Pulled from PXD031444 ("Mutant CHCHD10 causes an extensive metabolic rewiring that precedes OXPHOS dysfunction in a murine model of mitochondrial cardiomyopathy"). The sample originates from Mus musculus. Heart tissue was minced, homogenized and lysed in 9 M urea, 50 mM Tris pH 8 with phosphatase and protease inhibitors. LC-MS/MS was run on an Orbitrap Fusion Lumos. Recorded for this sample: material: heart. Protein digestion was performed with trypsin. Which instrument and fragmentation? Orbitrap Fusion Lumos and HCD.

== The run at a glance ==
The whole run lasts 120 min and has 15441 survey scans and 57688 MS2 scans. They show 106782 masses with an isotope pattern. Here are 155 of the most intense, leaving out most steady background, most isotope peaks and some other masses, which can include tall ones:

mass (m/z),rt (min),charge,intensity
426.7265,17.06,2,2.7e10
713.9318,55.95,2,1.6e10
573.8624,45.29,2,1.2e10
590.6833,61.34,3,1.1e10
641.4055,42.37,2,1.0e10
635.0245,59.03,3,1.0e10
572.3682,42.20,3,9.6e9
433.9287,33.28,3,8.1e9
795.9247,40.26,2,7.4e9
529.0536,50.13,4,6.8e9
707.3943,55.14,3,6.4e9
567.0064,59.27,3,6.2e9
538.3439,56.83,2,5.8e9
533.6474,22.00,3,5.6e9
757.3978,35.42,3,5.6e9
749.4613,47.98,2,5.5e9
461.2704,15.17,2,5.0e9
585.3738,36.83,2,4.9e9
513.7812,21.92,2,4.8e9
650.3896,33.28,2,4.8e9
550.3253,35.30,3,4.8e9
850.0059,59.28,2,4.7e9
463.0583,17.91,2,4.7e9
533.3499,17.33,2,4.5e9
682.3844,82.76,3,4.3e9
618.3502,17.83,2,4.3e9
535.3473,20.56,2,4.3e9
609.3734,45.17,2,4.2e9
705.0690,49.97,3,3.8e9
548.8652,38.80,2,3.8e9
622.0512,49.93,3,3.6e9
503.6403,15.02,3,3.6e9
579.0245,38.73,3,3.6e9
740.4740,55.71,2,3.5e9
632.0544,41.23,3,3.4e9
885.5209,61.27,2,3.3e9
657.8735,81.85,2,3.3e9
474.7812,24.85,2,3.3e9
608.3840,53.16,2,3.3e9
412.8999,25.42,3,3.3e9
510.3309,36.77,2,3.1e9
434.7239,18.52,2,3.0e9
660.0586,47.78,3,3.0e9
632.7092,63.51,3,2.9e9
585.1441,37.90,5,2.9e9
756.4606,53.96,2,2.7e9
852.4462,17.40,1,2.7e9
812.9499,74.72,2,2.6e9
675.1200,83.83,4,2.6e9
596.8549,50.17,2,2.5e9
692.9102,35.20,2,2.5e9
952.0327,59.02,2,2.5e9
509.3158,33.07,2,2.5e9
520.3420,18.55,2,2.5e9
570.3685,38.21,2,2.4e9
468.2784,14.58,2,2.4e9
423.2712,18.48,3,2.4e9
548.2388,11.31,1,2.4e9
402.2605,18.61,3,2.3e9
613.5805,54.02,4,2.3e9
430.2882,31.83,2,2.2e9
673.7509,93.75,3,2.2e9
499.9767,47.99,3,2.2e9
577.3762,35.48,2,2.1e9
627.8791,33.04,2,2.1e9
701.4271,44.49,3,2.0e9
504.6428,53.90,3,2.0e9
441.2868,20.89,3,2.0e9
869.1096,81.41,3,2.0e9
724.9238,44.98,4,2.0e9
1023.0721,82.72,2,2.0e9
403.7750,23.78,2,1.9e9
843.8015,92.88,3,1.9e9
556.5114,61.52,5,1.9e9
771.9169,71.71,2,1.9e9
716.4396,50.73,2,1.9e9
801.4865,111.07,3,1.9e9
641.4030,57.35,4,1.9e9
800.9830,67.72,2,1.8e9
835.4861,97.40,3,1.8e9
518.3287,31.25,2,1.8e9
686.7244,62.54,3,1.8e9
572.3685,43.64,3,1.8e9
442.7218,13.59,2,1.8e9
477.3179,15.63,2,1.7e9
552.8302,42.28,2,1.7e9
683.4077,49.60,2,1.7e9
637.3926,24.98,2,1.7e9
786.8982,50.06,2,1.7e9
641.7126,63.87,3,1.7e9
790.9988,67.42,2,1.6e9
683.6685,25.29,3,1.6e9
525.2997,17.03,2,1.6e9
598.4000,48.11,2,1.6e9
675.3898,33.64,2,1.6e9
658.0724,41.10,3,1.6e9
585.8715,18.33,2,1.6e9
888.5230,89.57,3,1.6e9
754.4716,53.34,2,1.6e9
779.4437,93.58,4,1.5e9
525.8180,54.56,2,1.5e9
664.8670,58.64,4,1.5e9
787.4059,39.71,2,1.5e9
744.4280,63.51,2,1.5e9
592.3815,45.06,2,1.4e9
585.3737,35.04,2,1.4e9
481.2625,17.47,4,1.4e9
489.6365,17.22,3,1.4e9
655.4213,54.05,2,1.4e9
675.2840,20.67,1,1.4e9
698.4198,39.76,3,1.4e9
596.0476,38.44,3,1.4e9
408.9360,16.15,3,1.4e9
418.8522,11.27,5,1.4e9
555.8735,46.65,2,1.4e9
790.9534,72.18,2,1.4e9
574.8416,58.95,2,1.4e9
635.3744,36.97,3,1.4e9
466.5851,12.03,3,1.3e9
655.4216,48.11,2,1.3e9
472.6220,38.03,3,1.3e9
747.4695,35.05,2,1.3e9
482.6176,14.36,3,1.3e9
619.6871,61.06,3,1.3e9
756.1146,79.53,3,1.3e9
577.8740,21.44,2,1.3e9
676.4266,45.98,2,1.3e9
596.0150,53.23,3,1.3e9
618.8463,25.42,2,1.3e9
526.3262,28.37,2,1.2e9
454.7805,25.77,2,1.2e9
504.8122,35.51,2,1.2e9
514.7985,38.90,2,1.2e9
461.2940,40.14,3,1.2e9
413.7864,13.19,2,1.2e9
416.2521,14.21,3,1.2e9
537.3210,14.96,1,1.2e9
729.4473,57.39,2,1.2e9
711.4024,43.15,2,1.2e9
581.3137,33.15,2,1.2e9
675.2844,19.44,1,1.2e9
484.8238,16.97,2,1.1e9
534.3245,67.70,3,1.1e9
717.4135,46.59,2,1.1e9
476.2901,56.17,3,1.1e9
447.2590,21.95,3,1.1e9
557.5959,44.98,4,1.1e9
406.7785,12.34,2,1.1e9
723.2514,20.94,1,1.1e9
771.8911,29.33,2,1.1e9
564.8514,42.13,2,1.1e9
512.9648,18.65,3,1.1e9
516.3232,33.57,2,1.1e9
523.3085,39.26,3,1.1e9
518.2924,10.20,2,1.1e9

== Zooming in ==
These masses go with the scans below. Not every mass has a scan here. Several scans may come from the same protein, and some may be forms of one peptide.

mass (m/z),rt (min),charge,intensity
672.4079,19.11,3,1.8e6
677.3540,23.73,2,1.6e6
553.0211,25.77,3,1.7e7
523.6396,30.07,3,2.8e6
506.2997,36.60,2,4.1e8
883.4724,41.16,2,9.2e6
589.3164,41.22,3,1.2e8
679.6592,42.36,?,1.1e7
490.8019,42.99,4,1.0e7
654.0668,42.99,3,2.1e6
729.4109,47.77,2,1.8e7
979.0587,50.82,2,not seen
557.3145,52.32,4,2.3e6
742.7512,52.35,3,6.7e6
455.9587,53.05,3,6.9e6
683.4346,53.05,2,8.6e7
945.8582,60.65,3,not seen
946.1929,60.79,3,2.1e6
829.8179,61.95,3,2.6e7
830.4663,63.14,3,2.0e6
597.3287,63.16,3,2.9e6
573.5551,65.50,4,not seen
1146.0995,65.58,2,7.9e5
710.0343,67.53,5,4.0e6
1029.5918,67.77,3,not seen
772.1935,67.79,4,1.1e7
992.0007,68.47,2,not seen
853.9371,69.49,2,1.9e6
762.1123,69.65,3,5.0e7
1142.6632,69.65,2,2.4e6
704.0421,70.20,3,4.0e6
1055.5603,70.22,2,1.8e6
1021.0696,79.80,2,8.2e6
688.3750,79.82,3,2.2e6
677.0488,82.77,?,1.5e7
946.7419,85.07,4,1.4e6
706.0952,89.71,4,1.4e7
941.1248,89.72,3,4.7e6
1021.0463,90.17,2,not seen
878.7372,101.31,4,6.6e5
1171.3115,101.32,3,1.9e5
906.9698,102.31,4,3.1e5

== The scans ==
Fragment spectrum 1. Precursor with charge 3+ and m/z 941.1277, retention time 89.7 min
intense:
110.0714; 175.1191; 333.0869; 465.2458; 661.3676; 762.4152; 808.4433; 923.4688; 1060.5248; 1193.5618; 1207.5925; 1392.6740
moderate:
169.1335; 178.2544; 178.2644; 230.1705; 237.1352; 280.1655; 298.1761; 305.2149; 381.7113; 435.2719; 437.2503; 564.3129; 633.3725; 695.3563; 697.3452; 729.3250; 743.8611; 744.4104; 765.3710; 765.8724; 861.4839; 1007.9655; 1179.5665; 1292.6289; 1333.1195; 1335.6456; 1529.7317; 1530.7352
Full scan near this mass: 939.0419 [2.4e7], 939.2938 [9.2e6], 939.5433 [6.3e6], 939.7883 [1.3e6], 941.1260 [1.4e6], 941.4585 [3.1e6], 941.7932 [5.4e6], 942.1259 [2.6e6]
Suggested sequence: [TMTpro]-C[Carbamidomethyl]PVTVC[Carbamidomethyl]GDVHGQFHDLMELFR (confidence 99%)
Protein: Serine/threonine-protein phosphatase 2A catalytic subunit beta isoform (Ppp2cb, P62715) (or a close relative)
Labelled peaks: b1 = 465.2458, H immonium = 110.0714, y6 = 808.4433, y11 = 1392.6740, b8 = 1193.5618, y8 = 1060.5248, b3 = 661.3676, y7 = 923.4688, b4 = 762.4152, y9 = 1207.5925, C[Carbamidomethyl]GD internal = 333.0869, y1 = 175.1191, b5 = 861.4839, y12(2+) M+1 = 765.8724, y3 = 435.2719, y12(2+) = 765.3710, y12 M+1 = 1530.7352, a1 = 437.2503, b9 = 1292.6289, PVT-H2O internal = 280.1655, y5 = 695.3563, y12 = 1529.7317, PVT internal = 298.1761, a3 = 633.3725, tag ion = 305.2149, VH internal = 237.1352, y10 = 1335.6456, y4 = 564.3129, b4-H2O = 744.4104, b11(2+) = 743.8611

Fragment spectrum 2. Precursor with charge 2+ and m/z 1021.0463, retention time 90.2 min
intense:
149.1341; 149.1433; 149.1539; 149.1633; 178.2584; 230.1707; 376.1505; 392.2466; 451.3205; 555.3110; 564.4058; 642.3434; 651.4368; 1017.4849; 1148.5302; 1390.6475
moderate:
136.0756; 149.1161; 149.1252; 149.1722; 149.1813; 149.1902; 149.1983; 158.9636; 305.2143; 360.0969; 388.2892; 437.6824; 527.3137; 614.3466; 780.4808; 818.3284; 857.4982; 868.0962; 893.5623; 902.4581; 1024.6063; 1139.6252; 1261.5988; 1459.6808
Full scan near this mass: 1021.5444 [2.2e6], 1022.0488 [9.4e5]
Suggested sequence: [TMTpro]-SYSPYDMLESIK[TMTpro] (confidence 99%)
Protein: Annexin A2 (Anxa2, P07356)
Labelled peaks: y1 = 451.3205, b6 = 1017.4849, b3 = 642.3434, y3 = 651.4368, b1 = 392.2466, b2 = 555.3110, b9 = 1390.6475, b7 = 1148.5302, PYD internal = 376.1505, y2 = 564.4058, tag ion = 305.2143, y4 = 780.4808, b8 = 1261.5988, y6 = 1024.6063, a3 = 614.3466, y5 = 893.5623, b5 = 902.4581, y7 = 1139.6252, a2 = 527.3137, Y immonium = 136.0756, b10-H2O = 1459.6808

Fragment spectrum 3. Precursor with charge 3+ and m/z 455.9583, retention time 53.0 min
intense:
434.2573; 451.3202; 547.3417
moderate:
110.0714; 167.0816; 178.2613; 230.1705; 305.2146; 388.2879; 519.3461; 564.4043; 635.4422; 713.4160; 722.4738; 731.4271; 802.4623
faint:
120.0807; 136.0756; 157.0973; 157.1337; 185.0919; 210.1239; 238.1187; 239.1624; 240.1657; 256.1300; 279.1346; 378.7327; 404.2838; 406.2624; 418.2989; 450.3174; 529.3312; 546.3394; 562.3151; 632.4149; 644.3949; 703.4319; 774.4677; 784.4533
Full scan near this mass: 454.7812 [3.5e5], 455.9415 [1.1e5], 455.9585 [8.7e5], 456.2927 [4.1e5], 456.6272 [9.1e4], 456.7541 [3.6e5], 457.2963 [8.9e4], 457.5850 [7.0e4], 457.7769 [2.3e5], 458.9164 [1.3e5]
Suggested sequence: [TMTpro]-ELPSALK[TMTpro] (confidence 95%)
Protein: Annexin A2 (Anxa2, P07356) (or a close relative)
Labelled peaks: y1 = 451.3202, b2 = 547.3417, b1 = 434.2573, b4-H2O = 713.4160, y2 = 564.4043, b4 = 731.4271, tag ion = 305.2146, PS-H2O internal = 167.0816, b5 = 802.4623, a2 = 519.3461, y3 = 635.4422, y4 = 722.4738, a1 = 406.2624, a4 = 703.4319, a5 = 774.4677, b5-H2O = 784.4533, PSA-H2O internal = 238.1187, PS internal = 185.0919, b2-H2O = 529.3312, PS-CO internal = 157.0973, b3 = 644.3949, PSA internal = 256.1300

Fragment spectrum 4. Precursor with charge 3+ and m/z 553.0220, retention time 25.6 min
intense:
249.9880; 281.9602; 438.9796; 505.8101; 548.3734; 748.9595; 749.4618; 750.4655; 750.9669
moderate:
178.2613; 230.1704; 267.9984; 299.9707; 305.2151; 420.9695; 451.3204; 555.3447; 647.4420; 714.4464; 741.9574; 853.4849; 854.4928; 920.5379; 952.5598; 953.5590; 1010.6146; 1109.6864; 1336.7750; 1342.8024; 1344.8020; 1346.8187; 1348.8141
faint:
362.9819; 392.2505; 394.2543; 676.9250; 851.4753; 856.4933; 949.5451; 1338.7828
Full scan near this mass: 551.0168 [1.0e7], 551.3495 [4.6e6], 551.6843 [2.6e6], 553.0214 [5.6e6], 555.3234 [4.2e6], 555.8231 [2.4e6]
Suggested sequence: [TMTpro]-K[TMTpro]GTDVPK[TMTpro] (confidence 99%)
Protein: Annexin A2 (Anxa2, P07356)
Labelled peaks: y2 = 548.3734, b4(2+) = 505.8101, b4 = 1010.6146, y3 = 647.4420, b5(2+) = 555.3447, y1 = 451.3204, b5 = 1109.6864, tag ion = 305.2151, y6 = 920.5379

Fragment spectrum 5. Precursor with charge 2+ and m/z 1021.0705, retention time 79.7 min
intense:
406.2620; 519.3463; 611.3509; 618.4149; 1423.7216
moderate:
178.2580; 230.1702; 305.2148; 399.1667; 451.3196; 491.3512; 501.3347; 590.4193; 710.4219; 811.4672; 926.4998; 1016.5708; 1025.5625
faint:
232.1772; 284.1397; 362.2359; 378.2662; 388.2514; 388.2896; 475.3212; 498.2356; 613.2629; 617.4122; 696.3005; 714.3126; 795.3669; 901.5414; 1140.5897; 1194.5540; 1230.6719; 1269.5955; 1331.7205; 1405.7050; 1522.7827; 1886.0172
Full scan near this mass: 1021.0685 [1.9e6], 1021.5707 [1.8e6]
Suggested sequence: [TMTpro]-TIVPWDVDTVC[Carbamidomethyl]K[TMTpro] (confidence 99%)
Protein: 2-oxoisovalerate dehydrogenase subunit beta, mitochondrial (Bckdhb, Q6P3A8)
Labelled peaks: b3 = 618.4149, b2 = 519.3463, b1 = 406.2620, y2 = 611.3509, y9 = 1423.7216, y4 = 811.4672, a3 = 590.4193, a2 = 491.3512, y3 = 710.4219, y1 = 451.3196, tag ion = 305.2148, b2-H2O = 501.3347, y6 = 1025.5625, PWD internal = 399.1667, y5 = 926.4998, b6 = 1016.5708, VPWD internal = 498.2356, PWDVD internal = 613.2629, y7 = 1140.5897, a1 = 378.2662, PW internal = 284.1397, b9 = 1331.7205, y10 = 1522.7827, b8 = 1230.6719, y9-H2O = 1405.7050, PWDVDT internal = 714.3126, b5 = 901.5414

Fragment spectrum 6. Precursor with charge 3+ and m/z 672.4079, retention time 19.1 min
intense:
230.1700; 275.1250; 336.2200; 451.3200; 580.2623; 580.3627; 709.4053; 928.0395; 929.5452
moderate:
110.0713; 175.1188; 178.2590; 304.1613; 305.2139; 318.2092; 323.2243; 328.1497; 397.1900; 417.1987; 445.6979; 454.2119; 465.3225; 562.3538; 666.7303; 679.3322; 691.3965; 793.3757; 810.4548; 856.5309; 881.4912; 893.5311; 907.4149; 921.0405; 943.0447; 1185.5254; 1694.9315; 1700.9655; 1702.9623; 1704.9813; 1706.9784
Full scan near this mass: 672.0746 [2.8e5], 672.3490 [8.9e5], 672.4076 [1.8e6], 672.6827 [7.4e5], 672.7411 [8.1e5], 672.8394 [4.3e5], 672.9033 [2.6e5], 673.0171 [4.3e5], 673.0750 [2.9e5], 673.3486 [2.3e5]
Suggested sequence: [TMTpro]-IK[TMTpro]ENK[TMTpro]GEER (confidence 90%)
Protein: Hexokinase-2 (Hk2, O08528)
Labelled peaks: y1 = 175.1188, y2 = 304.1613, tag ion = 305.2139, parent-NH3(3+) = 666.7303, b8(2+) = 921.0405, b7(2+) = 856.5309

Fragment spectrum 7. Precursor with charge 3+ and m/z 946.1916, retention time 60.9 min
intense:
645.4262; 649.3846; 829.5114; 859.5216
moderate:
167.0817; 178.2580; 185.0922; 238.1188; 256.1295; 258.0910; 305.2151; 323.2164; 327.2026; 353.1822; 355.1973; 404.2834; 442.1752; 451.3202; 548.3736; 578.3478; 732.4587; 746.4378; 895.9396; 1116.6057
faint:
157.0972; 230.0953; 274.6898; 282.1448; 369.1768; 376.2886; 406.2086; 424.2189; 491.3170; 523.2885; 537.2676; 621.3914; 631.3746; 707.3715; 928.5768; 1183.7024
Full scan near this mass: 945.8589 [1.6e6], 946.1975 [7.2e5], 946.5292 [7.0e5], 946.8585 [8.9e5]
Suggested sequence: [TMTpro]-VSSAPIPC[Carbamidomethyl]PSPSPAPSAVPSPPK[TMTpro] as its M+1 isotope (confidence 99%)
Protein: BAG family molecular chaperone regulator 3 (Bag3, Q9JLV1)
Labelled peaks: y3 = 645.4262, b6 = 859.5216, y5 = 829.5114, b4 = 649.3846, y2 = 548.3736, y3(2+) = 323.2164, y1 = 451.3202, PC[Carbamidomethyl] internal = 258.0910, SAP internal = 256.1295, b1 = 404.2834, b5 = 746.4378, b3 = 578.3478, SAP-H2O internal = 238.1188, b8 = 1116.6057, PSPA internal = 353.1822, PS internal = 185.0922, PSAV internal = 355.1973, y4 = 732.4587, PC[Carbamidomethyl]PS internal = 442.1752, PS-H2O internal = 167.0817, tag ion = 305.2151, PAPSA internal = 424.2189, y2(2+) = 274.6898, b4-H2O = 631.3746, b2 = 491.3170, PSPS internal = 369.1768, y9 = 1183.7024, y6 = 928.5768, a4 = 621.3914, PC[Carbamidomethyl]-CO internal = 230.0953, PSPSPA internal = 537.2676, PS-CO internal = 157.0972, a1 = 376.2886, PAPSAV internal = 523.2885, PSP internal = 282.1448

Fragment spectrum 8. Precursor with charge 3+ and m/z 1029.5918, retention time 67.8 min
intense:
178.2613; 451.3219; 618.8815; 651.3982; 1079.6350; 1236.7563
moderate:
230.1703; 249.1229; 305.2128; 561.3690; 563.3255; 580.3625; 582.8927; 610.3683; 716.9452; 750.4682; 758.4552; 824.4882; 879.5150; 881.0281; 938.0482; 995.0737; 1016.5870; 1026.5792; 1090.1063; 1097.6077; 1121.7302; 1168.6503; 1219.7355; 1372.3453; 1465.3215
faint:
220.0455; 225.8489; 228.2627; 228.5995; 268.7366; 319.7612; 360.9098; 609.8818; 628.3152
Suggested sequence: [TMTpro]-LRK[TMTpro]DDPVTNLNNAFEVAEK[TMTpro] as its M+1 isotope (confidence 99%)
Protein: Alpha-actinin-4 (Actn4, P57780)
Labelled peaks: b5(2+) = 618.8815, b5 = 1236.7563, y1 = 451.3219, y3 = 651.3982, b4(2+) = 561.3690, y4 = 750.4682, y6 = 1026.5792, b9(2+) = 824.4882, b12(2+) = 995.0737, y2 = 580.3625, b5-NH3(2+) = 610.3683, tag ion = 305.2128, y5 = 879.5150, b4 = 1121.7302, b15(2+) = 1168.6503, b11(2+) = 938.0482, b10(2+) = 881.0281, y7 = 1097.6077, b7(2+) = 716.9452, b5-NH3 = 1219.7355, b8-H2O(2+) = 758.4552, b5-H2O(2+) = 609.8818

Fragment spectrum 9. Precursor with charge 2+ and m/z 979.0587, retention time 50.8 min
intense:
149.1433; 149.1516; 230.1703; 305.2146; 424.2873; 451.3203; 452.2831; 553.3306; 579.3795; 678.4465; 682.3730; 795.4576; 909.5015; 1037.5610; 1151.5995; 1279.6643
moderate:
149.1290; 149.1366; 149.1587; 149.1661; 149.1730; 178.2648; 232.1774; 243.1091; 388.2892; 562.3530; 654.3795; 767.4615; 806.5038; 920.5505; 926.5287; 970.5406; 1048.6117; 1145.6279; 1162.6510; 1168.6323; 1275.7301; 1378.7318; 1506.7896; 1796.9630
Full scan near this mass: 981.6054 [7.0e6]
Suggested sequence: [TMTpro]-FTELNQNQVQK[TMTpro] (confidence 99%)
Protein: Hexokinase-2 (Hk2, O08528)
Labelled peaks: b3 = 682.3730, y1 = 451.3203, y2 = 579.3795, b1 = 452.2831, b4 = 795.4576, tag ion = 305.2146, y3 = 678.4465, b7 = 1151.5995, b5 = 909.5015, b2 = 553.3306, b8 = 1279.6643, a1 = 424.2873, b6 = 1037.5610, y2-NH3 = 562.3530, y5 = 920.5505, y7 = 1162.6510, y4 = 806.5038, a3 = 654.3795, parent-NH3(2+) = 970.5406, b9 = 1378.7318, b10 = 1506.7896, y8 = 1275.7301, y6 = 1048.6117, NQ internal = 243.1091, a4 = 767.4615, y7-NH3 = 1145.6279

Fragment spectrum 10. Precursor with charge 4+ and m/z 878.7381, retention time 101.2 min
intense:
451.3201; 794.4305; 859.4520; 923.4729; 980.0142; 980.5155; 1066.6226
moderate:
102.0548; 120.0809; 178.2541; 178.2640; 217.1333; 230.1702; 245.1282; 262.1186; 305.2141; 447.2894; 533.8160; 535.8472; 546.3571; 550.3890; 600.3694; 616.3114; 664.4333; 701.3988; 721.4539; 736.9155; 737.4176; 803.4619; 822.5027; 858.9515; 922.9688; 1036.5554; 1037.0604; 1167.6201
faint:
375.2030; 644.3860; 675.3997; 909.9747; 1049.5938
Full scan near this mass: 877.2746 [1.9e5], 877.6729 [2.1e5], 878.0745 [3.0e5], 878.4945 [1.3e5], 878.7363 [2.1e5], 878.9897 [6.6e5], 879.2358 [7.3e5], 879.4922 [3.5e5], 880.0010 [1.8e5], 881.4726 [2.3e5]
Suggested sequence: [TMTpro]-SK[TMTpro]FVESDADEELLFNIPFTGNVK[TMTpro] (confidence 99%)
Protein: PITH domain-containing protein 1 (Pithd1, Q8BWR2)
Labelled peaks: b11(2+) = 923.4729, b12(2+) M+1 = 980.5155, y7 = 1066.6226, y1 = 451.3201, b12(2+) = 980.0142, b9(2+) = 794.4305, b10(2+) M+1 = 859.4520, b10(2+) = 858.9515, b13(2+) M+1 = 1037.0604, F immonium = 120.0809, b7(2+) = 701.3988, y4 = 721.4539, y7(2+) = 533.8160, b4(2+) = 535.8472, b8(2+) M+1 = 737.4176, b13(2+) = 1036.5554, y5 = 822.5027, b5(2+) = 600.3694, b8(2+) = 736.9155, PF-CO internal = 217.1333, y3 = 664.4333, y2 = 550.3890, PF internal = 245.1282, FN internal = 262.1186, tag ion = 305.2141, E immonium = 102.0548, PFTGNV internal = 616.3114, y7-NH3 = 1049.5938, LFN internal = 375.2030

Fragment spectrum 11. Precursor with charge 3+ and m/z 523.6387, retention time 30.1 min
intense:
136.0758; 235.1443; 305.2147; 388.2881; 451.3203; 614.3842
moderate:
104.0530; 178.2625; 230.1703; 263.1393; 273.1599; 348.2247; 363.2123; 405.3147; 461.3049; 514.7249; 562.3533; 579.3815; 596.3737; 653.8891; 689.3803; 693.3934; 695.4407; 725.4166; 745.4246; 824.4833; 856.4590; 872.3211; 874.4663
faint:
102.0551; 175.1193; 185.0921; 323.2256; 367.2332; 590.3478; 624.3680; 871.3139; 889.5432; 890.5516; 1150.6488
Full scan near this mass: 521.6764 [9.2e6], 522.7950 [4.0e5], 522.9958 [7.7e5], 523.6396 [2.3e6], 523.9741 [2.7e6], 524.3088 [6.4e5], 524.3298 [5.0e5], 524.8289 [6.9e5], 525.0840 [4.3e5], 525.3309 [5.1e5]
Suggested sequence: VYK[TMTpro]EMYK[TMTpro] (confidence 99%)
Protein: Annexin A2 (Anxa2, P07356)
Labelled peaks: y2 = 614.3842, Y immonium = 136.0758, y1 = 451.3203, a2 = 235.1443, tag ion = 305.2147, K[TMTpro]E internal = 562.3533, b2 = 263.1393, y2-H2O = 596.3737, y3 = 745.4246, y5(2+) = 653.8891, YK[TMTpro]E internal = 725.4166, b3(2+) = 348.2247, b3 = 695.4407, y4 = 874.4663, K[TMTpro]EM internal = 693.3934, M immonium = 104.0530, y4-H2O = 856.4590, b4 = 824.4833, E immonium = 102.0551

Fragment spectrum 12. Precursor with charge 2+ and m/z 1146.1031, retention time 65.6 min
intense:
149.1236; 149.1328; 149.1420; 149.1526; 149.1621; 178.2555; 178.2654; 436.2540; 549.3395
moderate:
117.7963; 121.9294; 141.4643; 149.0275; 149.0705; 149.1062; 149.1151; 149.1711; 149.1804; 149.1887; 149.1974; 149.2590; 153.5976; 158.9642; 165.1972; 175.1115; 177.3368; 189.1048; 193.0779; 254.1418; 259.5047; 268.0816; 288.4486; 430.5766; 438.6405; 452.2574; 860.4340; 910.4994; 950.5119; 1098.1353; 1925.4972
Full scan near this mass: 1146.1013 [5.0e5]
Suggested sequence: [TMTpro]-MLPTYVC[Carbamidomethyl]ATPDGTEK[TMTpro] (confidence 90%)
Protein: Hexokinase-2 (Hk2, O08528)
Labelled peaks: b1 = 436.2540, b2 = 549.3395, y6 = 950.5119, b5 = 910.4994

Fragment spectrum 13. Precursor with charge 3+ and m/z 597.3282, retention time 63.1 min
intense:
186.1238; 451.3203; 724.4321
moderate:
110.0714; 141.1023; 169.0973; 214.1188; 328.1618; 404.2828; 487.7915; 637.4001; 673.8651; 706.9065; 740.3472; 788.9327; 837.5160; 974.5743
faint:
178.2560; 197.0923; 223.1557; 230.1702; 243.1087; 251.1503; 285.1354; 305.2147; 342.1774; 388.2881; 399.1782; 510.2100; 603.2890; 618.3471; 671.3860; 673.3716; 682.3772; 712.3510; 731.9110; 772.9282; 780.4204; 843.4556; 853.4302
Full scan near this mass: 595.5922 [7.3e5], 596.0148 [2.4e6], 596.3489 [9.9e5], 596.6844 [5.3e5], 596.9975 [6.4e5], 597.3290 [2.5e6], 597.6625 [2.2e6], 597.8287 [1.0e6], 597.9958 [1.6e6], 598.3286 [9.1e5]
Suggested sequence: NVNVQNFHISWK[TMTpro] (confidence 99%)
Protein: Alpha-actinin-4 (Actn4, P57780)
Labelled peaks: a2 = 186.1238, y3 = 724.4321, y1 = 451.3203, y4 = 837.5160, b2 = 214.1188, y2 = 637.4001, y5 = 974.5743, y10(2+) = 788.9327, b3 = 328.1618, y8-NH3(2+) = 673.8651, H immonium = 110.0714, y5(2+) = 487.7915, y8-H2O(2+) = 673.3716, y10-NH3(2+) = 780.4204, tag ion = 305.2147, y9(2+) = 731.9110, NFH internal = 399.1782, FH internal = 285.1354, y8(2+) = 682.3772, QN internal = 243.1087, NVQ internal = 342.1774, HI-CO internal = 223.1557, b2-NH3 = 197.0923, y7(2+) = 618.3471, HI internal = 251.1503

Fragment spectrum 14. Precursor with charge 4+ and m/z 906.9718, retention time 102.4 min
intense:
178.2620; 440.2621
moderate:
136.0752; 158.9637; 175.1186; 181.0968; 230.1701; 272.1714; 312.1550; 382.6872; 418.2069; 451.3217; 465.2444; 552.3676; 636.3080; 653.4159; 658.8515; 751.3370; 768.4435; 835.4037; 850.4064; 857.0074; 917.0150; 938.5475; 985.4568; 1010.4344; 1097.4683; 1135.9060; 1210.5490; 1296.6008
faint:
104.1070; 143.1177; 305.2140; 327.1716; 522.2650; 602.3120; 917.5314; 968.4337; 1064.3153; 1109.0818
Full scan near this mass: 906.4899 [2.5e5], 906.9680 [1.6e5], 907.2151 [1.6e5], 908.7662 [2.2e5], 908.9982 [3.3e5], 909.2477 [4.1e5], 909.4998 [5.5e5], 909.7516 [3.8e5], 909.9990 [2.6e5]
Suggested sequence: [TMTpro]-C[Carbamidomethyl]GNQAAIM[Oxidation]ELDDTLK[TMTpro]YSFLQFDPAPR (confidence 90%)
Protein: Serine/threonine-protein phosphatase 2A catalytic subunit beta isoform (Ppp2cb, P62715) (or a close relative)
Labelled peaks: y4 = 440.2621, Y immonium = 136.0752, b3 = 636.3080, b1 = 465.2444, y2 = 272.1714, b5 = 835.4037, y1 = 175.1186, y16(2+) = 1109.0818, tag ion = 305.2140, b2 = 522.2650

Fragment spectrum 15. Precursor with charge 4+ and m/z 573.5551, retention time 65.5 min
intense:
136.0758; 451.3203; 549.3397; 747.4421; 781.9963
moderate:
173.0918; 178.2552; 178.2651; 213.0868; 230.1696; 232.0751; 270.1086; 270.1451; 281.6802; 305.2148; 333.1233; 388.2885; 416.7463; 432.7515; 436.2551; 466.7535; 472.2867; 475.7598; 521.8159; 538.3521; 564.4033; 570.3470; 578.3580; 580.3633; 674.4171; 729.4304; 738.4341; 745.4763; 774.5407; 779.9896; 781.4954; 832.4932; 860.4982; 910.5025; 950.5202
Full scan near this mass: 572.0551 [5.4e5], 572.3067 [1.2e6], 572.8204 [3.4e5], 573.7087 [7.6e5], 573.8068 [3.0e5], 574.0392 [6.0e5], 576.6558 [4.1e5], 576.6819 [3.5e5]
Same neutral mass as scan 12, at another charge and at about the same time. Shared peaks include that scan's b1, b2, b5 and y6.
Suggested sequence: [TMTpro]-MLPTYVC[Carbamidomethyl]ATPDGTEK[TMTpro] (confidence 99%)
Protein: Hexokinase-2 (Hk2, O08528)
Labelled peaks: y1 = 451.3203, b2 = 549.3397, Y immonium = 136.0758, b4 = 747.4421, y2 = 580.3633, ATP internal = 270.1451, b1 = 436.2551, b4-H2O = 729.4304, b5 = 910.5025, C[Carbamidomethyl]AT internal = 333.1233, y6-H2O(2+) = 466.7535, y2-H2O(2+) = 281.6802, y6 = 950.5202, tag ion = 305.2148, PD internal = 213.0868, PDG internal = 270.1086, y6(2+) = 475.7598, y4 = 738.4341, C[Carbamidomethyl]A internal = 232.0751, AT internal = 173.0918

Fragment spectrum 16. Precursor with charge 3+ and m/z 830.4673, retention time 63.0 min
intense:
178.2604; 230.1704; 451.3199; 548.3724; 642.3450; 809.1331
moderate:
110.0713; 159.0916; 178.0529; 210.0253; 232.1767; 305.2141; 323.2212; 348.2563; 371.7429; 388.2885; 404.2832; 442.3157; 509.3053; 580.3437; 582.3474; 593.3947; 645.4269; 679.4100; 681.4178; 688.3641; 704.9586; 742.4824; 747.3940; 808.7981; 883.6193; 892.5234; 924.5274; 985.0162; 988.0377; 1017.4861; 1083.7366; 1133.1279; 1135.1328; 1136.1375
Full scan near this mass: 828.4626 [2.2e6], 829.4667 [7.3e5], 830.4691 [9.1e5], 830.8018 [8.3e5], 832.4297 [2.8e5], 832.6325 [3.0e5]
Compared with scan 2, this peptide measures about 448.30 Da heavier. Recurring here: scan 2's b3, b6 and y1.
Suggested sequence: [TMTpro]-SYSPYDM[Oxidation]LESIK[TMTpro]K[TMTpro] (confidence 90%)
Protein: Annexin A2 (Anxa2, P07356)
Labelled peaks: parent-CH4SO(3+) = 809.1331, y1 = 451.3199, b3 = 642.3450, tag ion = 305.2141, b6 = 1017.4861, y10-CH4SO(2+) = 892.5234, y4 = 1083.7366, y2 = 883.6193, y2(2+) = 442.3157, y10(2+) = 924.5274

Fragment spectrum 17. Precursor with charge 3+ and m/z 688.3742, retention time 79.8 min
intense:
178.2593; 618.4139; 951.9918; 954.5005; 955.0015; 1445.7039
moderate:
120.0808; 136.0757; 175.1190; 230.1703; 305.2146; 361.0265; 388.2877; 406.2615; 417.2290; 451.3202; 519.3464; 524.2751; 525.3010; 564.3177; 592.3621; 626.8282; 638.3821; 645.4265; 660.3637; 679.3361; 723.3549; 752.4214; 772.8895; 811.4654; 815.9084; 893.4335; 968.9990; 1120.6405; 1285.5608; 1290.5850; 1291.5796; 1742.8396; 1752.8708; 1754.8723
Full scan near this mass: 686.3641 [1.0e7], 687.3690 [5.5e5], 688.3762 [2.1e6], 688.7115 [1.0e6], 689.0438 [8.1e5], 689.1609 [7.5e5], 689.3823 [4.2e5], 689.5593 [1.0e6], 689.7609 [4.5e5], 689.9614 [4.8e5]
Compared with scan 5, this peptide measures about 21.97 Da heavier. The peaks in common include scan 5's b1, b2, b3, y1 and y4. Moved by the same mass: scan 5's y9 to 1445.7039.
Suggested sequence: [TMTpro]-TIVPWDVDTVC[Carbamidomethyl]K[TMTpro] + a sodium ion in place of a proton (+21.982 Da) (site open) (confidence 90%)
Protein: 2-oxoisovalerate dehydrogenase subunit beta, mitochondrial (Bckdhb, Q6P3A8)
Labelled peaks: b3 = 618.4139, y9 = 1445.7039, y1 = 451.3202, y6(2+) = 524.2751, b2 = 519.3464, b1 = 406.2615, tag ion = 305.2146, y9(2+) = 723.3549, y10(2+) = 772.8895, y4 = 811.4654

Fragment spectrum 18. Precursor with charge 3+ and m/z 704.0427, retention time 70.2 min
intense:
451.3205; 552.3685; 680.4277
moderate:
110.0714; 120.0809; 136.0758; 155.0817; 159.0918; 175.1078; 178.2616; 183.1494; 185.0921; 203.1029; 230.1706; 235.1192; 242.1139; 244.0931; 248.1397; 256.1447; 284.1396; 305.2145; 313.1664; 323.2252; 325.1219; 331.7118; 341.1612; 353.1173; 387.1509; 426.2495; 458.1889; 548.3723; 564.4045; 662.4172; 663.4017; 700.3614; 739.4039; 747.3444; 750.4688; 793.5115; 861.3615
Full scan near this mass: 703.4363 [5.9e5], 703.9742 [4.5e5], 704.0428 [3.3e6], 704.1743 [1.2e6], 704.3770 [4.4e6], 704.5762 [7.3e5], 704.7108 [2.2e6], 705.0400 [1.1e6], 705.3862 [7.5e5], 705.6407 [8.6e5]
Suggested sequence: QFASQANMVGPWIQTK[TMTpro] (confidence 90%)
Protein: Alpha-actinin-4 (Actn4, P57780)
Labelled peaks: y2 = 552.3685, y1 = 451.3205, y3 = 680.4277, GPW internal = 341.1612, PW internal = 284.1396, y3-NH3 = 663.4017, PW-CO internal = 256.1447, W immonium = 159.0918, y4 = 793.5115, b8-NH3 = 861.3615, GP internal = 155.0817, y3-H2O = 662.4172, y3-H2O(2+) = 331.7118, tag ion = 305.2145, a2 = 248.1397, b7 = 747.3444, F immonium = 120.0809

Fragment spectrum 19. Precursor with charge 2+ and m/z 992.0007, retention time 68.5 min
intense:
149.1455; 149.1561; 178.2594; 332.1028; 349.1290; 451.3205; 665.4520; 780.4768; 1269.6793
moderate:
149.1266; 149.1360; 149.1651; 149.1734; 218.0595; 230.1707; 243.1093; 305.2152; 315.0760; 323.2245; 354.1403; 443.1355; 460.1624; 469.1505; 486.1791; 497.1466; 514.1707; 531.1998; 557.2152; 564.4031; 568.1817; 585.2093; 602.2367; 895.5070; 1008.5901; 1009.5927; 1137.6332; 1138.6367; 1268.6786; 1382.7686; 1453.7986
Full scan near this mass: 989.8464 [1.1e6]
Suggested sequence: C[Carbamidomethyl]GNQAAIMELDDTLK[TMTpro] (confidence 99%)
Protein: Serine/threonine-protein phosphatase 2A catalytic subunit beta isoform (Ppp2cb, P62715) (or a close relative)
Labelled peaks: y1 = 451.3205, b3 = 332.1028, y3 = 665.4520, y4 = 780.4768, y2 = 564.4031, y5 = 895.5070, b5-NH3 = 514.1707, y6 M+1 = 1009.5927, b4-NH3 = 443.1355, y8 = 1268.6786, b6-NH3 = 585.2093, y6 = 1008.5901, b6 = 602.2367, tag ion = 305.2152, y7 M+1 = 1138.6367, b2 = 218.0595, b4 = 460.1624, y7 = 1137.6332, NQ internal = 243.1093, b3-NH3 = 315.0760, b5 = 531.1998

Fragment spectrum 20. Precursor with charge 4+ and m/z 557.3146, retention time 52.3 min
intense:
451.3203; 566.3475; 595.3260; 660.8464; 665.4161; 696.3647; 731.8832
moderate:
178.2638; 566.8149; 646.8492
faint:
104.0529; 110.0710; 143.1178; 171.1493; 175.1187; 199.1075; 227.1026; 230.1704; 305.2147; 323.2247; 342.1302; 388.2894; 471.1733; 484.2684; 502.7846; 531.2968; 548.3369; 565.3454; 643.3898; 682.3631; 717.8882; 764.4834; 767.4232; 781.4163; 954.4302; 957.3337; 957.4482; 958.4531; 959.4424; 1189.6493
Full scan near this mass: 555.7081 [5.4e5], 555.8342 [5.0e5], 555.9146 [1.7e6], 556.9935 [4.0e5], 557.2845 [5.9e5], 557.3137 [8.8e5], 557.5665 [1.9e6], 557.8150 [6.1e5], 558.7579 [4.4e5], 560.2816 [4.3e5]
Suggested sequence: [TMTpro]-RAAQLC[Carbamidomethyl]GAGMAAVVDK[TMTpro] (confidence 99%)
Protein: Hexokinase-2 (Hk2, O08528)
Labelled peaks: b11(2+) = 696.3647, b10(2+) = 660.8464, y2 = 566.3475, b9(2+) = 595.3260, b12(2+) = 731.8832, y1 = 451.3203, y3 = 665.4161, b8(2+) = 566.8149, b13(2+) = 781.4163, b7(2+) = 531.2968, M immonium = 104.0529, tag ion = 305.2147, y4 = 764.4834, b9 = 1189.6493, b6(2+) = 502.7846, y2-H2O = 548.3369

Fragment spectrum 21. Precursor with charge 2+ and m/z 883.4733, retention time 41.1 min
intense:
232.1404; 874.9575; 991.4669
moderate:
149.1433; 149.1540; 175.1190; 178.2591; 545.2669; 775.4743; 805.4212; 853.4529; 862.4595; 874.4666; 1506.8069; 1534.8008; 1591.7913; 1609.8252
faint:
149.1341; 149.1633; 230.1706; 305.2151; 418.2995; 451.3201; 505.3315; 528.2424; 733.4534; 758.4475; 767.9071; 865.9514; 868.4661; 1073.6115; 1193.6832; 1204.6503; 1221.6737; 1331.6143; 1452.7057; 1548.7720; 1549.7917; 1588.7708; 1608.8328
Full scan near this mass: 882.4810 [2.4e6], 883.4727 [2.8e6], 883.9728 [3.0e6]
Suggested sequence: [TMTpro]-LSNRPAFMPSEGR (confidence 99%)
Protein: Alpha-actinin-4 (Actn4, P57780) (or a close relative)
Labelled peaks: parent-NH3(2+) = 874.9575, y2 = 232.1404, y9 = 991.4669, parent-H2O(2+) = 874.4666, b11 = 1534.8008, y1 = 175.1190, b4 = 775.4743, y5 = 545.2669, a11 = 1506.8069, b1 = 418.2995, a8 = 1193.6832, tag ion = 305.2151, b7-NH3 = 1073.6115, y5-NH3 = 528.2424, b11(2+) = 767.9071, b4-NH3 = 758.4475, b8 = 1221.6737, b8-NH3 = 1204.6503, b2 = 505.3315, y12-NH3 = 1331.6143

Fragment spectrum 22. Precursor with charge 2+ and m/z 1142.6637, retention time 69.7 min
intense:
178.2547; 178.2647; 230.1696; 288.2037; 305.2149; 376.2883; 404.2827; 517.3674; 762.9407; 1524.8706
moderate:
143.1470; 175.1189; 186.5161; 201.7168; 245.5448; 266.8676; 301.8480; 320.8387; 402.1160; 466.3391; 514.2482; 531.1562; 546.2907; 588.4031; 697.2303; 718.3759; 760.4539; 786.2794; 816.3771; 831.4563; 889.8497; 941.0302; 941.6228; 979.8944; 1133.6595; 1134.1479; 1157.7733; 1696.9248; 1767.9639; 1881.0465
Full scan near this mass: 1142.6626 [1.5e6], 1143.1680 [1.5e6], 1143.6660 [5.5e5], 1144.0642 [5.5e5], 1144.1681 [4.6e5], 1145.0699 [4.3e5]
Suggested sequence: [TMTpro]-VLAGDK[TMTpro]NFITAEELR (confidence 99%)
Protein: Alpha-actinin-4 (Actn4, P57780)
Labelled peaks: b1 = 404.2827, y10 = 1524.8706, y2 = 288.2037, b2 = 517.3674, y10(2+) = 762.9407, a1 = 376.2883, tag ion = 305.2149, parent-NH3(2+) = 1134.1479, y12 = 1696.9248, y13 = 1767.9639, y1 = 175.1189, y14 = 1881.0465, b5 = 760.4539, y6 = 718.3759, y7 = 831.4563, y14(2+) = 941.0302, parent-H2O(2+) = 1133.6595, b3 = 588.4031, y4 = 546.2907

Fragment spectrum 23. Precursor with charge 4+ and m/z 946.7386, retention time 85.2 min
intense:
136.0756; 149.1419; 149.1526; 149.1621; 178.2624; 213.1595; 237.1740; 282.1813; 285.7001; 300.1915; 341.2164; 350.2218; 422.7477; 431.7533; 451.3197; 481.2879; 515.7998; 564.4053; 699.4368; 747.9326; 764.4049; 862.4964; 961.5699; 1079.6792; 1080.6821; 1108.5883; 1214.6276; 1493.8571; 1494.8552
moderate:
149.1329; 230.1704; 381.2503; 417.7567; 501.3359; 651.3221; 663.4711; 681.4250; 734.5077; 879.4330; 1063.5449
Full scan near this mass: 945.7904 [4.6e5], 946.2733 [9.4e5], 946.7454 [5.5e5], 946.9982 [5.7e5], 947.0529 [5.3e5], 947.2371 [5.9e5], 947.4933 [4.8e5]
Suggested sequence: [TMTpro]-M[Oxidation]LPTYVC[Carbamidomethyl]ATPDGTEK[TMTpro]GDFLALDLGGTNFR (confidence 55%) or something else (confidence 45%)
Protein: Hexokinase-2 (Hk2, O08528), if the peptide is right
Labelled peaks: y7 = 764.4049, Y immonium = 136.0756, b4-CH4SO = 699.4368, b5-CH4SO = 862.4964, b6-CH4SO = 961.5699, y10 = 1063.5449, y8 = 879.4330, y6 = 651.3221, b2-CH4SO = 501.3359

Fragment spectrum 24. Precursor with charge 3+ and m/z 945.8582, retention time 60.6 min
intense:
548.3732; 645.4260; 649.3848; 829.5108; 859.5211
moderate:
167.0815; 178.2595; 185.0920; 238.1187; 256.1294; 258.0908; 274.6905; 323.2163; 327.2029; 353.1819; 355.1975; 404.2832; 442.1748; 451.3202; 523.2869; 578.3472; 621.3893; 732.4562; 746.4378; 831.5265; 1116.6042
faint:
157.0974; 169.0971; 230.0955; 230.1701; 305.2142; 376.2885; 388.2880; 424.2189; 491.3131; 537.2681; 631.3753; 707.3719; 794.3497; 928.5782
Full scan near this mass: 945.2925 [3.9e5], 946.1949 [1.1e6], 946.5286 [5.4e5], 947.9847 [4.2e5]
Suggested sequence: [TMTpro]-VSSAPIPC[Carbamidomethyl]PSPSPAPSAVPSPPK[TMTpro] (confidence 99%)
Protein: BAG family molecular chaperone regulator 3 (Bag3, Q9JLV1)
Labelled peaks: y3 = 645.4260, y5 = 829.5108, b6 = 859.5211, b4 = 649.3848, y2 = 548.3732, y3(2+) = 323.2163, y1 = 451.3202, a6 = 831.5265, b1 = 404.2832, SAP internal = 256.1294, PC[Carbamidomethyl] internal = 258.0908, PS internal = 185.0920, b3 = 578.3472, y4 = 732.4562, b5 = 746.4378, SAP-H2O internal = 238.1187, PS-H2O internal = 167.0815, PSPA internal = 353.1819, b8 = 1116.6042, PSAV internal = 355.1975, PAPSAV internal = 523.2869, PC[Carbamidomethyl]PS internal = 442.1748, a4 = 621.3893, y2(2+) = 274.6905, b2 = 491.3131, PS-CO internal = 157.0974, b4-H2O = 631.3753, tag ion = 305.2142, y6 = 928.5782, PSPSPA internal = 537.2681, AP internal = 169.0971, PAPSA internal = 424.2189, PC[Carbamidomethyl]-CO internal = 230.0955, a1 = 376.2885

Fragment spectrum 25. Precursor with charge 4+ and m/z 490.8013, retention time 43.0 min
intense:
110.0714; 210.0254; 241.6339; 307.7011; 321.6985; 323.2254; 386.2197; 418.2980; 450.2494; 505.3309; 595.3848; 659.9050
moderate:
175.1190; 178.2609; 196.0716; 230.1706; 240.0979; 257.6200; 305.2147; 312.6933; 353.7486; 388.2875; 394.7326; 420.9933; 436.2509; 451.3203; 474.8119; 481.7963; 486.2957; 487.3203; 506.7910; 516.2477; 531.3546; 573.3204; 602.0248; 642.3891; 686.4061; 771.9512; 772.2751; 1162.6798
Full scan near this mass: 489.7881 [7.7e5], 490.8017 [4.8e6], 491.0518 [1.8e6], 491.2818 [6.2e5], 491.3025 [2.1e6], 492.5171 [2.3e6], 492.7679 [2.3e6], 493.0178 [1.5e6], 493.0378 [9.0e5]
Suggested sequence: [TMTpro]-LSHEQLLEVK[TMTpro]R (confidence 99%)
Protein: Hexokinase-2 (Hk2, O08528)
Labelled peaks: b2 = 505.3309, H immonium = 110.0714, b5(2+) = 450.2494, y8(2+) = 659.9050, y7(2+) = 595.3848, b1 = 418.2980, b4(2+) = 386.2197, b3(2+) = 321.6985, y6(2+) = 531.3546, y5(2+) = 474.8119, tag ion = 305.2147, b2-H2O = 487.3203, y1 = 175.1190, y10(2+) = 771.9512, b3 = 642.3891, b3-H2O(2+) = 312.6933, b6(2+) = 506.7910, y3(2+) = 353.7486, parent-H2O(4+) = 486.2957

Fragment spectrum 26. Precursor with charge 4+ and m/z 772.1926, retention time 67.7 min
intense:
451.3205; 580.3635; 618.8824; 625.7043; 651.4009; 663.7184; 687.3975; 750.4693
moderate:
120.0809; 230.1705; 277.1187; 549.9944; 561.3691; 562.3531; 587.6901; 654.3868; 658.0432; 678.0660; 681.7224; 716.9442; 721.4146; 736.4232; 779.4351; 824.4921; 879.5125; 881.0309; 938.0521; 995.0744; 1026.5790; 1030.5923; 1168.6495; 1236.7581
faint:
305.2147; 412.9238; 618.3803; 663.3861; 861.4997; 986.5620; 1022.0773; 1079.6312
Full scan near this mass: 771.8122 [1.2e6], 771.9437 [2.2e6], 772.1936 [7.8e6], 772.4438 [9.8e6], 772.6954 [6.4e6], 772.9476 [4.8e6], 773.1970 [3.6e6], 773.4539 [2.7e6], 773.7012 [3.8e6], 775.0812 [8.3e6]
Suggested sequence: [TMTpro]-LRK[TMTpro]DDPVTNLNNAFEVAEK[TMTpro] (confidence 99%)
Protein: Alpha-actinin-4 (Actn4, P57780)
Labelled peaks: b5(2+) = 618.8824, b12(3+) = 663.7184, y3 = 651.4009, b13(3+) = 687.3975, y2 = 580.3635, y1 = 451.3205, b11(3+) = 625.7043, y4 = 750.4693, b12(2+) = 995.0744, b13(2+) = 1030.5923, b15(3+) = 779.4351, b9(2+) = 824.4921, F immonium = 120.0809, b11(2+) = 938.0521, y5 = 879.5125, b4(2+) = 561.3691, b10(2+) = 881.0309, b10(3+) = 587.6901, b5 = 1236.7581, y6 = 1026.5790, FE internal = 277.1187, b14(3+) = 736.4232, b9(3+) = 549.9944, y2-H2O = 562.3531, b15(2+) = 1168.6495, b7(2+) = 716.9442, tag ion = 305.2147, b5(3+) = 412.9238, y5-H2O = 861.4997, b13-NH3(2+) = 1022.0773, b12-NH3(2+) = 986.5620

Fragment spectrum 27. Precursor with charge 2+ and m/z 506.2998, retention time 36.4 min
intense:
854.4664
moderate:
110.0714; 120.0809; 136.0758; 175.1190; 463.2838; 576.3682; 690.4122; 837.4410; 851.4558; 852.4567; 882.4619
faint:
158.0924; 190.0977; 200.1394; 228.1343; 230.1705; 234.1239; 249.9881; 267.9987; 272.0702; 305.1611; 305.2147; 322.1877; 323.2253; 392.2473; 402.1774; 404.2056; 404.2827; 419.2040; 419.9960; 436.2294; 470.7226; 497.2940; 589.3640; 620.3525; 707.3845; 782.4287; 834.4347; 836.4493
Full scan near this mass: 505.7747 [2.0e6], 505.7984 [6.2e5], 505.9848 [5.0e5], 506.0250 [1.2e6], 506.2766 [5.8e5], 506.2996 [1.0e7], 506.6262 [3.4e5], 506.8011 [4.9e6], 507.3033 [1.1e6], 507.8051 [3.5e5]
Suggested sequence: [TMTpro]-SAIGGFR (confidence 45%) or [TMTpro]-SAGIGFR (confidence 25%) or something else (confidence 30%)
Two adjacent residues could be the other way round.
Labelled peaks for the leading candidate: y1 = 175.1190, b2 = 463.2838, b5 = 690.4122, b3 = 576.3682, F immonium = 120.0809, y4-NH3 = 419.2040, b1 = 392.2473, y2-NH3 = 305.1611, y1-NH3 = 158.0924, tag ion = 305.2147, y2 = 322.1877, y6 = 620.3525, parent-H2O(2+) = 497.2940, IGG internal = 228.1343, y4 = 436.2294

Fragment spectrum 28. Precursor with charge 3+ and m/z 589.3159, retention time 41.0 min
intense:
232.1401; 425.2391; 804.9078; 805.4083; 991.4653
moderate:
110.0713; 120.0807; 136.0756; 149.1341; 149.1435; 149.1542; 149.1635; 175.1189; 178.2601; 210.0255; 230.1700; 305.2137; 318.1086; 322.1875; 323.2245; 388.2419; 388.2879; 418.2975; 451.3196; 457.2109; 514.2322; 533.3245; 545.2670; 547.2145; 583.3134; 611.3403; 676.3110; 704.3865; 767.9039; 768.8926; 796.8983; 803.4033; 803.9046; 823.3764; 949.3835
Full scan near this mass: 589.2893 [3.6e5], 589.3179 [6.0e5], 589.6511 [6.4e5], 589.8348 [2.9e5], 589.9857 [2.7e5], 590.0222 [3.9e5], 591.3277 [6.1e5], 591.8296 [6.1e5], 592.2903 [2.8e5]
The same neutral mass as scan 21, in a different charge state and at about the same time. The peaks in common include scan 21's b1, b11(2+), y1, y2, y5 and y9.
Suggested sequence: [TMTpro]-LSNRPAFMPSEGR (confidence 99%)
Protein: Alpha-actinin-4 (Actn4, P57780) (or a close relative)
Labelled peaks: y9 = 991.4653, y2 = 232.1401, y1 = 175.1189, y5 = 545.2670, b11(2+) = 767.9039, b1 = 418.2975, b8(2+) = 611.3403, b4(2+) = 388.2419, tag ion = 305.2137, y7 = 823.3764, F immonium = 120.0807, parent-H2O(3+) = 583.3134, y6 = 676.3110

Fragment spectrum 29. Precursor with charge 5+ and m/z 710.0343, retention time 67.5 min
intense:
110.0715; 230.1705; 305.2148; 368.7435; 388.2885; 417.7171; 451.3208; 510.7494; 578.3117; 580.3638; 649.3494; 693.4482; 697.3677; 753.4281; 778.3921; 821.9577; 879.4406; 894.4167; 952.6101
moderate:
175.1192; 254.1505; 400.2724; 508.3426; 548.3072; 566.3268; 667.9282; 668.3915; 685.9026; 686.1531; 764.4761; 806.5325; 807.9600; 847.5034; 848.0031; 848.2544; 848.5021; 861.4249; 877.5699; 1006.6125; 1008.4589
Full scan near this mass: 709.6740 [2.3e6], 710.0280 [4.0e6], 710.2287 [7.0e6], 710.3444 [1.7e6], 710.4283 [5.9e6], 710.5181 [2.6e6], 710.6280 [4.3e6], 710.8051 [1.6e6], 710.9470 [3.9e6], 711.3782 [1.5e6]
Suggested sequence: [TMTpro]-SGEAETPPK[TMTpro]HPGVLK[TMTpro]VEAILEK[TMTpro] (confidence 90%)
Protein: BAG family molecular chaperone regulator 3 (Bag3, Q9JLV1)
Labelled peaks: b5 = 778.3921, y3 = 693.4482, y2 = 580.3638, b6 = 879.4406, y12(2+) = 952.6101, y1 = 451.3208, H immonium = 110.0715, b10(2+) = 821.9577, b4 = 649.3494, b3 = 578.3117, b9(2+) = 753.4281, tag ion = 305.2148, y5 = 877.5699, y4 = 806.5325, y6 = 1006.6125, PPK[TMTpro]H internal = 764.4761, b10(3+) = 548.3072, b6-H2O = 861.4249, PGV internal = 254.1505, b16(3+) = 847.5034
Another precursor seems to contribute: [TMTpro]-FGGMHADVNPFQTMDR (3+), giving y1 = 175.1192, b3 = 566.3268, b4 = 697.3677, y7 = 894.4167, y8 = 1008.4589

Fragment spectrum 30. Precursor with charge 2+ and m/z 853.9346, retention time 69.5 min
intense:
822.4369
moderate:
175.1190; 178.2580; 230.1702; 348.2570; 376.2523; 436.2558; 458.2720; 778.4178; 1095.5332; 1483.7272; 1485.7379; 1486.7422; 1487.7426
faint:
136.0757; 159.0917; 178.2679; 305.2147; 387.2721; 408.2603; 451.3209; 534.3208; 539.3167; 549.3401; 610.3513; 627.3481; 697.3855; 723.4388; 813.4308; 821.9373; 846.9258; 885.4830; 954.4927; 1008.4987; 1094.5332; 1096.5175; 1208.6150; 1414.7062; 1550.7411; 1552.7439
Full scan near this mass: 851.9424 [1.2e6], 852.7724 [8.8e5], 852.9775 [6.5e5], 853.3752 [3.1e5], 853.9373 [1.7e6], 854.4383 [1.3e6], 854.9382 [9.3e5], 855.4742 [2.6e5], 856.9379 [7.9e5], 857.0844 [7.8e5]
Suggested sequence: [TMTpro]-MISGM[Oxidation]YMGELVR (confidence 50%) or [TMTpro]-MISGMYM[Oxidation]GELVR (confidence 40%)
Same sequence; the site is what is uncertain.
Protein: Hexokinase-2 (Hk2, O08528)
Labelled peaks for the leading candidate: y1 = 175.1190, b1 = 436.2558, y10-CH4SO M+1 = 1095.5332, tag ion = 305.2147, Y immonium = 136.0757, y10-CH4SO = 1094.5332, parent-CH4SO(2+) = 821.9373, b2 = 549.3401, y3 = 387.2721, a1 = 408.2603

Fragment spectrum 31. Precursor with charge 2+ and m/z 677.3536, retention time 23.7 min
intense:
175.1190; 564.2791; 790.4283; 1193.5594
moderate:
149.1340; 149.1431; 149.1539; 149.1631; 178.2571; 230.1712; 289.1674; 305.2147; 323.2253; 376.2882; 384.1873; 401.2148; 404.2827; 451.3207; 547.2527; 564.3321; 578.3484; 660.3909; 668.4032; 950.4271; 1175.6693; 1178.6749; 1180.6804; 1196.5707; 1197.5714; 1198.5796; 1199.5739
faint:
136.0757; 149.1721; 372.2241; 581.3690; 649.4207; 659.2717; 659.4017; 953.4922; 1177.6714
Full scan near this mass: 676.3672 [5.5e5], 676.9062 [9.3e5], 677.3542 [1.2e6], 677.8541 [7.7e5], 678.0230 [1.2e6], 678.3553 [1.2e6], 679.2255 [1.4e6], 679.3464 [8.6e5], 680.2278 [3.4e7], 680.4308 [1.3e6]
Suggested sequence: [TMTpro]-VSSPDYPER (confidence 99%)
Protein: 6-phosphofructo-2-kinase/fructose-2,6-bisphosphatase 2 (Q8CDS6)
Labelled peaks: y4 = 564.2791, b5 = 790.4283, y1 = 175.1190, y3-NH3 = 384.1873, b1 = 404.2827, tag ion = 305.2147, y8 = 950.4271, y3 = 401.2148, b3 = 578.3484, a1 = 376.2882, y4-NH3 = 547.2527, b6 = 953.4922, Y immonium = 136.0757

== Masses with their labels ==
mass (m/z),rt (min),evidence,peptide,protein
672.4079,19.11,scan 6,[TMTpro]-IK[TMTpro]ENK[TMTpro]GEER,Hk2
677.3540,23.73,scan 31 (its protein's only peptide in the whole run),[TMTpro]-VSSPDYPER,"6-phosphofructo-2-kinase/fructose-2,6-bisphosphatase 2 (Q8CDS6) (rests on one peptide)"
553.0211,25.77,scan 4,[TMTpro]-K[TMTpro]GTDVPK[TMTpro],Anxa2
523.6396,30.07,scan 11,VYK[TMTpro]EMYK[TMTpro],Anxa2
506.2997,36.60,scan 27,[TMTpro]-SAIGGFR (only a guess),-
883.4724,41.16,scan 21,[TMTpro]-LSNRPAFMPSEGR,Actn4 (or a close relative)
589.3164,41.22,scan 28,[TMTpro]-LSNRPAFMPSEGR,Actn4 (or a close relative)
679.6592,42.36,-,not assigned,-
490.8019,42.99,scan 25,[TMTpro]-LSHEQLLEVK[TMTpro]R,Hk2
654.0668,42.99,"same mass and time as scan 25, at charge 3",[TMTpro]-LSHEQLLEVK[TMTpro]R,Hk2
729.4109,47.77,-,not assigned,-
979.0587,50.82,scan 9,[TMTpro]-FTELNQNQVQK[TMTpro],Hk2
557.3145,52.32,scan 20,[TMTpro]-RAAQLC[Carbamidomethyl]GAGMAAVVDK[TMTpro],Hk2
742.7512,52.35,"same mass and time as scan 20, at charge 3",[TMTpro]-RAAQLC[Carbamidomethyl]GAGMAAVVDK[TMTpro],Hk2
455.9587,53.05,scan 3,[TMTpro]-ELPSALK[TMTpro],Anxa2 (or a close relative)
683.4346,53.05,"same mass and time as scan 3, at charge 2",[TMTpro]-ELPSALK[TMTpro],Anxa2 (or a close relative)
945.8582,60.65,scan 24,[TMTpro]-VSSAPIPC[Carbamidomethyl]PSPSPAPSAVPSPPK[TMTpro],Bag3
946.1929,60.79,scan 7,[TMTpro]-VSSAPIPC[Carbamidomethyl]PSPSPAPSAVPSPPK[TMTpro] as its M+1 isotope,Bag3
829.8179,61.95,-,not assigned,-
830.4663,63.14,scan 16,[TMTpro]-SYSPYDM[Oxidation]LESIK[TMTpro]K[TMTpro],Anxa2
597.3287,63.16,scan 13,NVNVQNFHISWK[TMTpro],Actn4
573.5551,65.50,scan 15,[TMTpro]-MLPTYVC[Carbamidomethyl]ATPDGTEK[TMTpro],Hk2
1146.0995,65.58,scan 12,[TMTpro]-MLPTYVC[Carbamidomethyl]ATPDGTEK[TMTpro],Hk2
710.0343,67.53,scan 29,[TMTpro]-SGEAETPPK[TMTpro]HPGVLK[TMTpro]VEAILEK[TMTpro],Bag3
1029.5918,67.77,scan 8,[TMTpro]-LRK[TMTpro]DDPVTNLNNAFEVAEK[TMTpro] as its M+1 isotope,Actn4
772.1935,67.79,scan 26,[TMTpro]-LRK[TMTpro]DDPVTNLNNAFEVAEK[TMTpro],Actn4
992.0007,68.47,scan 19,C[Carbamidomethyl]GNQAAIMELDDTLK[TMTpro],Ppp2cb (or a close relative)
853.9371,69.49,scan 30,[TMTpro]-MISGM[Oxidation]YMGELVR (site uncertain),Hk2
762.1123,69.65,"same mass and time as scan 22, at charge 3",[TMTpro]-VLAGDK[TMTpro]NFITAEELR,Actn4
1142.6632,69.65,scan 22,[TMTpro]-VLAGDK[TMTpro]NFITAEELR,Actn4
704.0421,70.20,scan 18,QFASQANMVGPWIQTK[TMTpro],Actn4
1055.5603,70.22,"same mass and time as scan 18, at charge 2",QFASQANMVGPWIQTK[TMTpro],Actn4
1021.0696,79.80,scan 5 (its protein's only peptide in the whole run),[TMTpro]-TIVPWDVDTVC[Carbamidomethyl]K[TMTpro],Bckdhb (rests on one peptide)
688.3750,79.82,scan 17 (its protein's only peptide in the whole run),"[TMTpro]-TIVPWDVDTVC[Carbamidomethyl]K[TMTpro] and a sodium ion in place of a proton (+21.982 Da), position not fixed by the fragments",Bckdhb (rests on one peptide)
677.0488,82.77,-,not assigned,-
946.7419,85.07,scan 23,[TMTpro]-M[Oxidation]LPTYVC[Carbamidomethyl]ATPDGTEK[TMTpro]GDFLALDLGGTNFR (uncertain),"Hk2, if the peptide is right"
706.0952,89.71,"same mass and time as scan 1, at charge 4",[TMTpro]-C[Carbamidomethyl]PVTVC[Carbamidomethyl]GDVHGQFHDLMELFR,Ppp2cb (or a close relative)
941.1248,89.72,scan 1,[TMTpro]-C[Carbamidomethyl]PVTVC[Carbamidomethyl]GDVHGQFHDLMELFR,Ppp2cb (or a close relative)
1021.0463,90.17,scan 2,[TMTpro]-SYSPYDMLESIK[TMTpro],Anxa2
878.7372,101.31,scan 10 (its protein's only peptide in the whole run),[TMTpro]-SK[TMTpro]FVESDADEELLFNIPFTGNVK[TMTpro],Pithd1 (rests on one peptide)
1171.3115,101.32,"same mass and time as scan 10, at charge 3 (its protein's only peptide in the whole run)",[TMTpro]-SK[TMTpro]FVESDADEELLFNIPFTGNVK[TMTpro],Pithd1 (rests on one peptide)
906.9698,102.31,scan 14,[TMTpro]-C[Carbamidomethyl]GNQAAIM[Oxidation]ELDDTLK[TMTpro]YSFLQFDPAPR,Ppp2cb (or a close relative)

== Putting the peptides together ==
- Scans 1, 14 and 19: 3 peptides of Serine/threonine-protein phosphatase 2A catalytic subunit beta isoform (Ppp2cb, P62715). These scans cover residues 50-70 and 269-294 of its 309 residues. Each could also come from a close relative.
- Scans 2, 3, 4, 11 and 16: 5 peptides of Annexin A2 (Anxa2, P07356). These scans cover residues 82-88, 146-152, 206-212 and 234-246 of its 339 residues. 1 of the peptides could also come from a close relative.
- Scans 6, 9, 12, 15, 20, 25 and 30: 6 peptides of Hexokinase-2 (Hk2, O08528). These scans cover residues 11-21, 296-307, 397-405, 479-489, 511-525 and 829-844 of its 917 residues. Scan 23 may belong here too.
- Scans 7, 24 and 29: 2 peptides of BAG family molecular chaperone regulator 3 (Bag3, Q9JLV1). These scans cover residues 371-393 and 415-436 of its 577 residues.
- Scans 8, 13, 18, 21, 22, 26 and 28: 5 peptides of Alpha-actinin-4 (Actn4, P57780). These scans cover residues 183-194, 216-234, 367-379, 654-669 and 855-869 of its 912 residues. 1 of the peptides could also come from a close relative.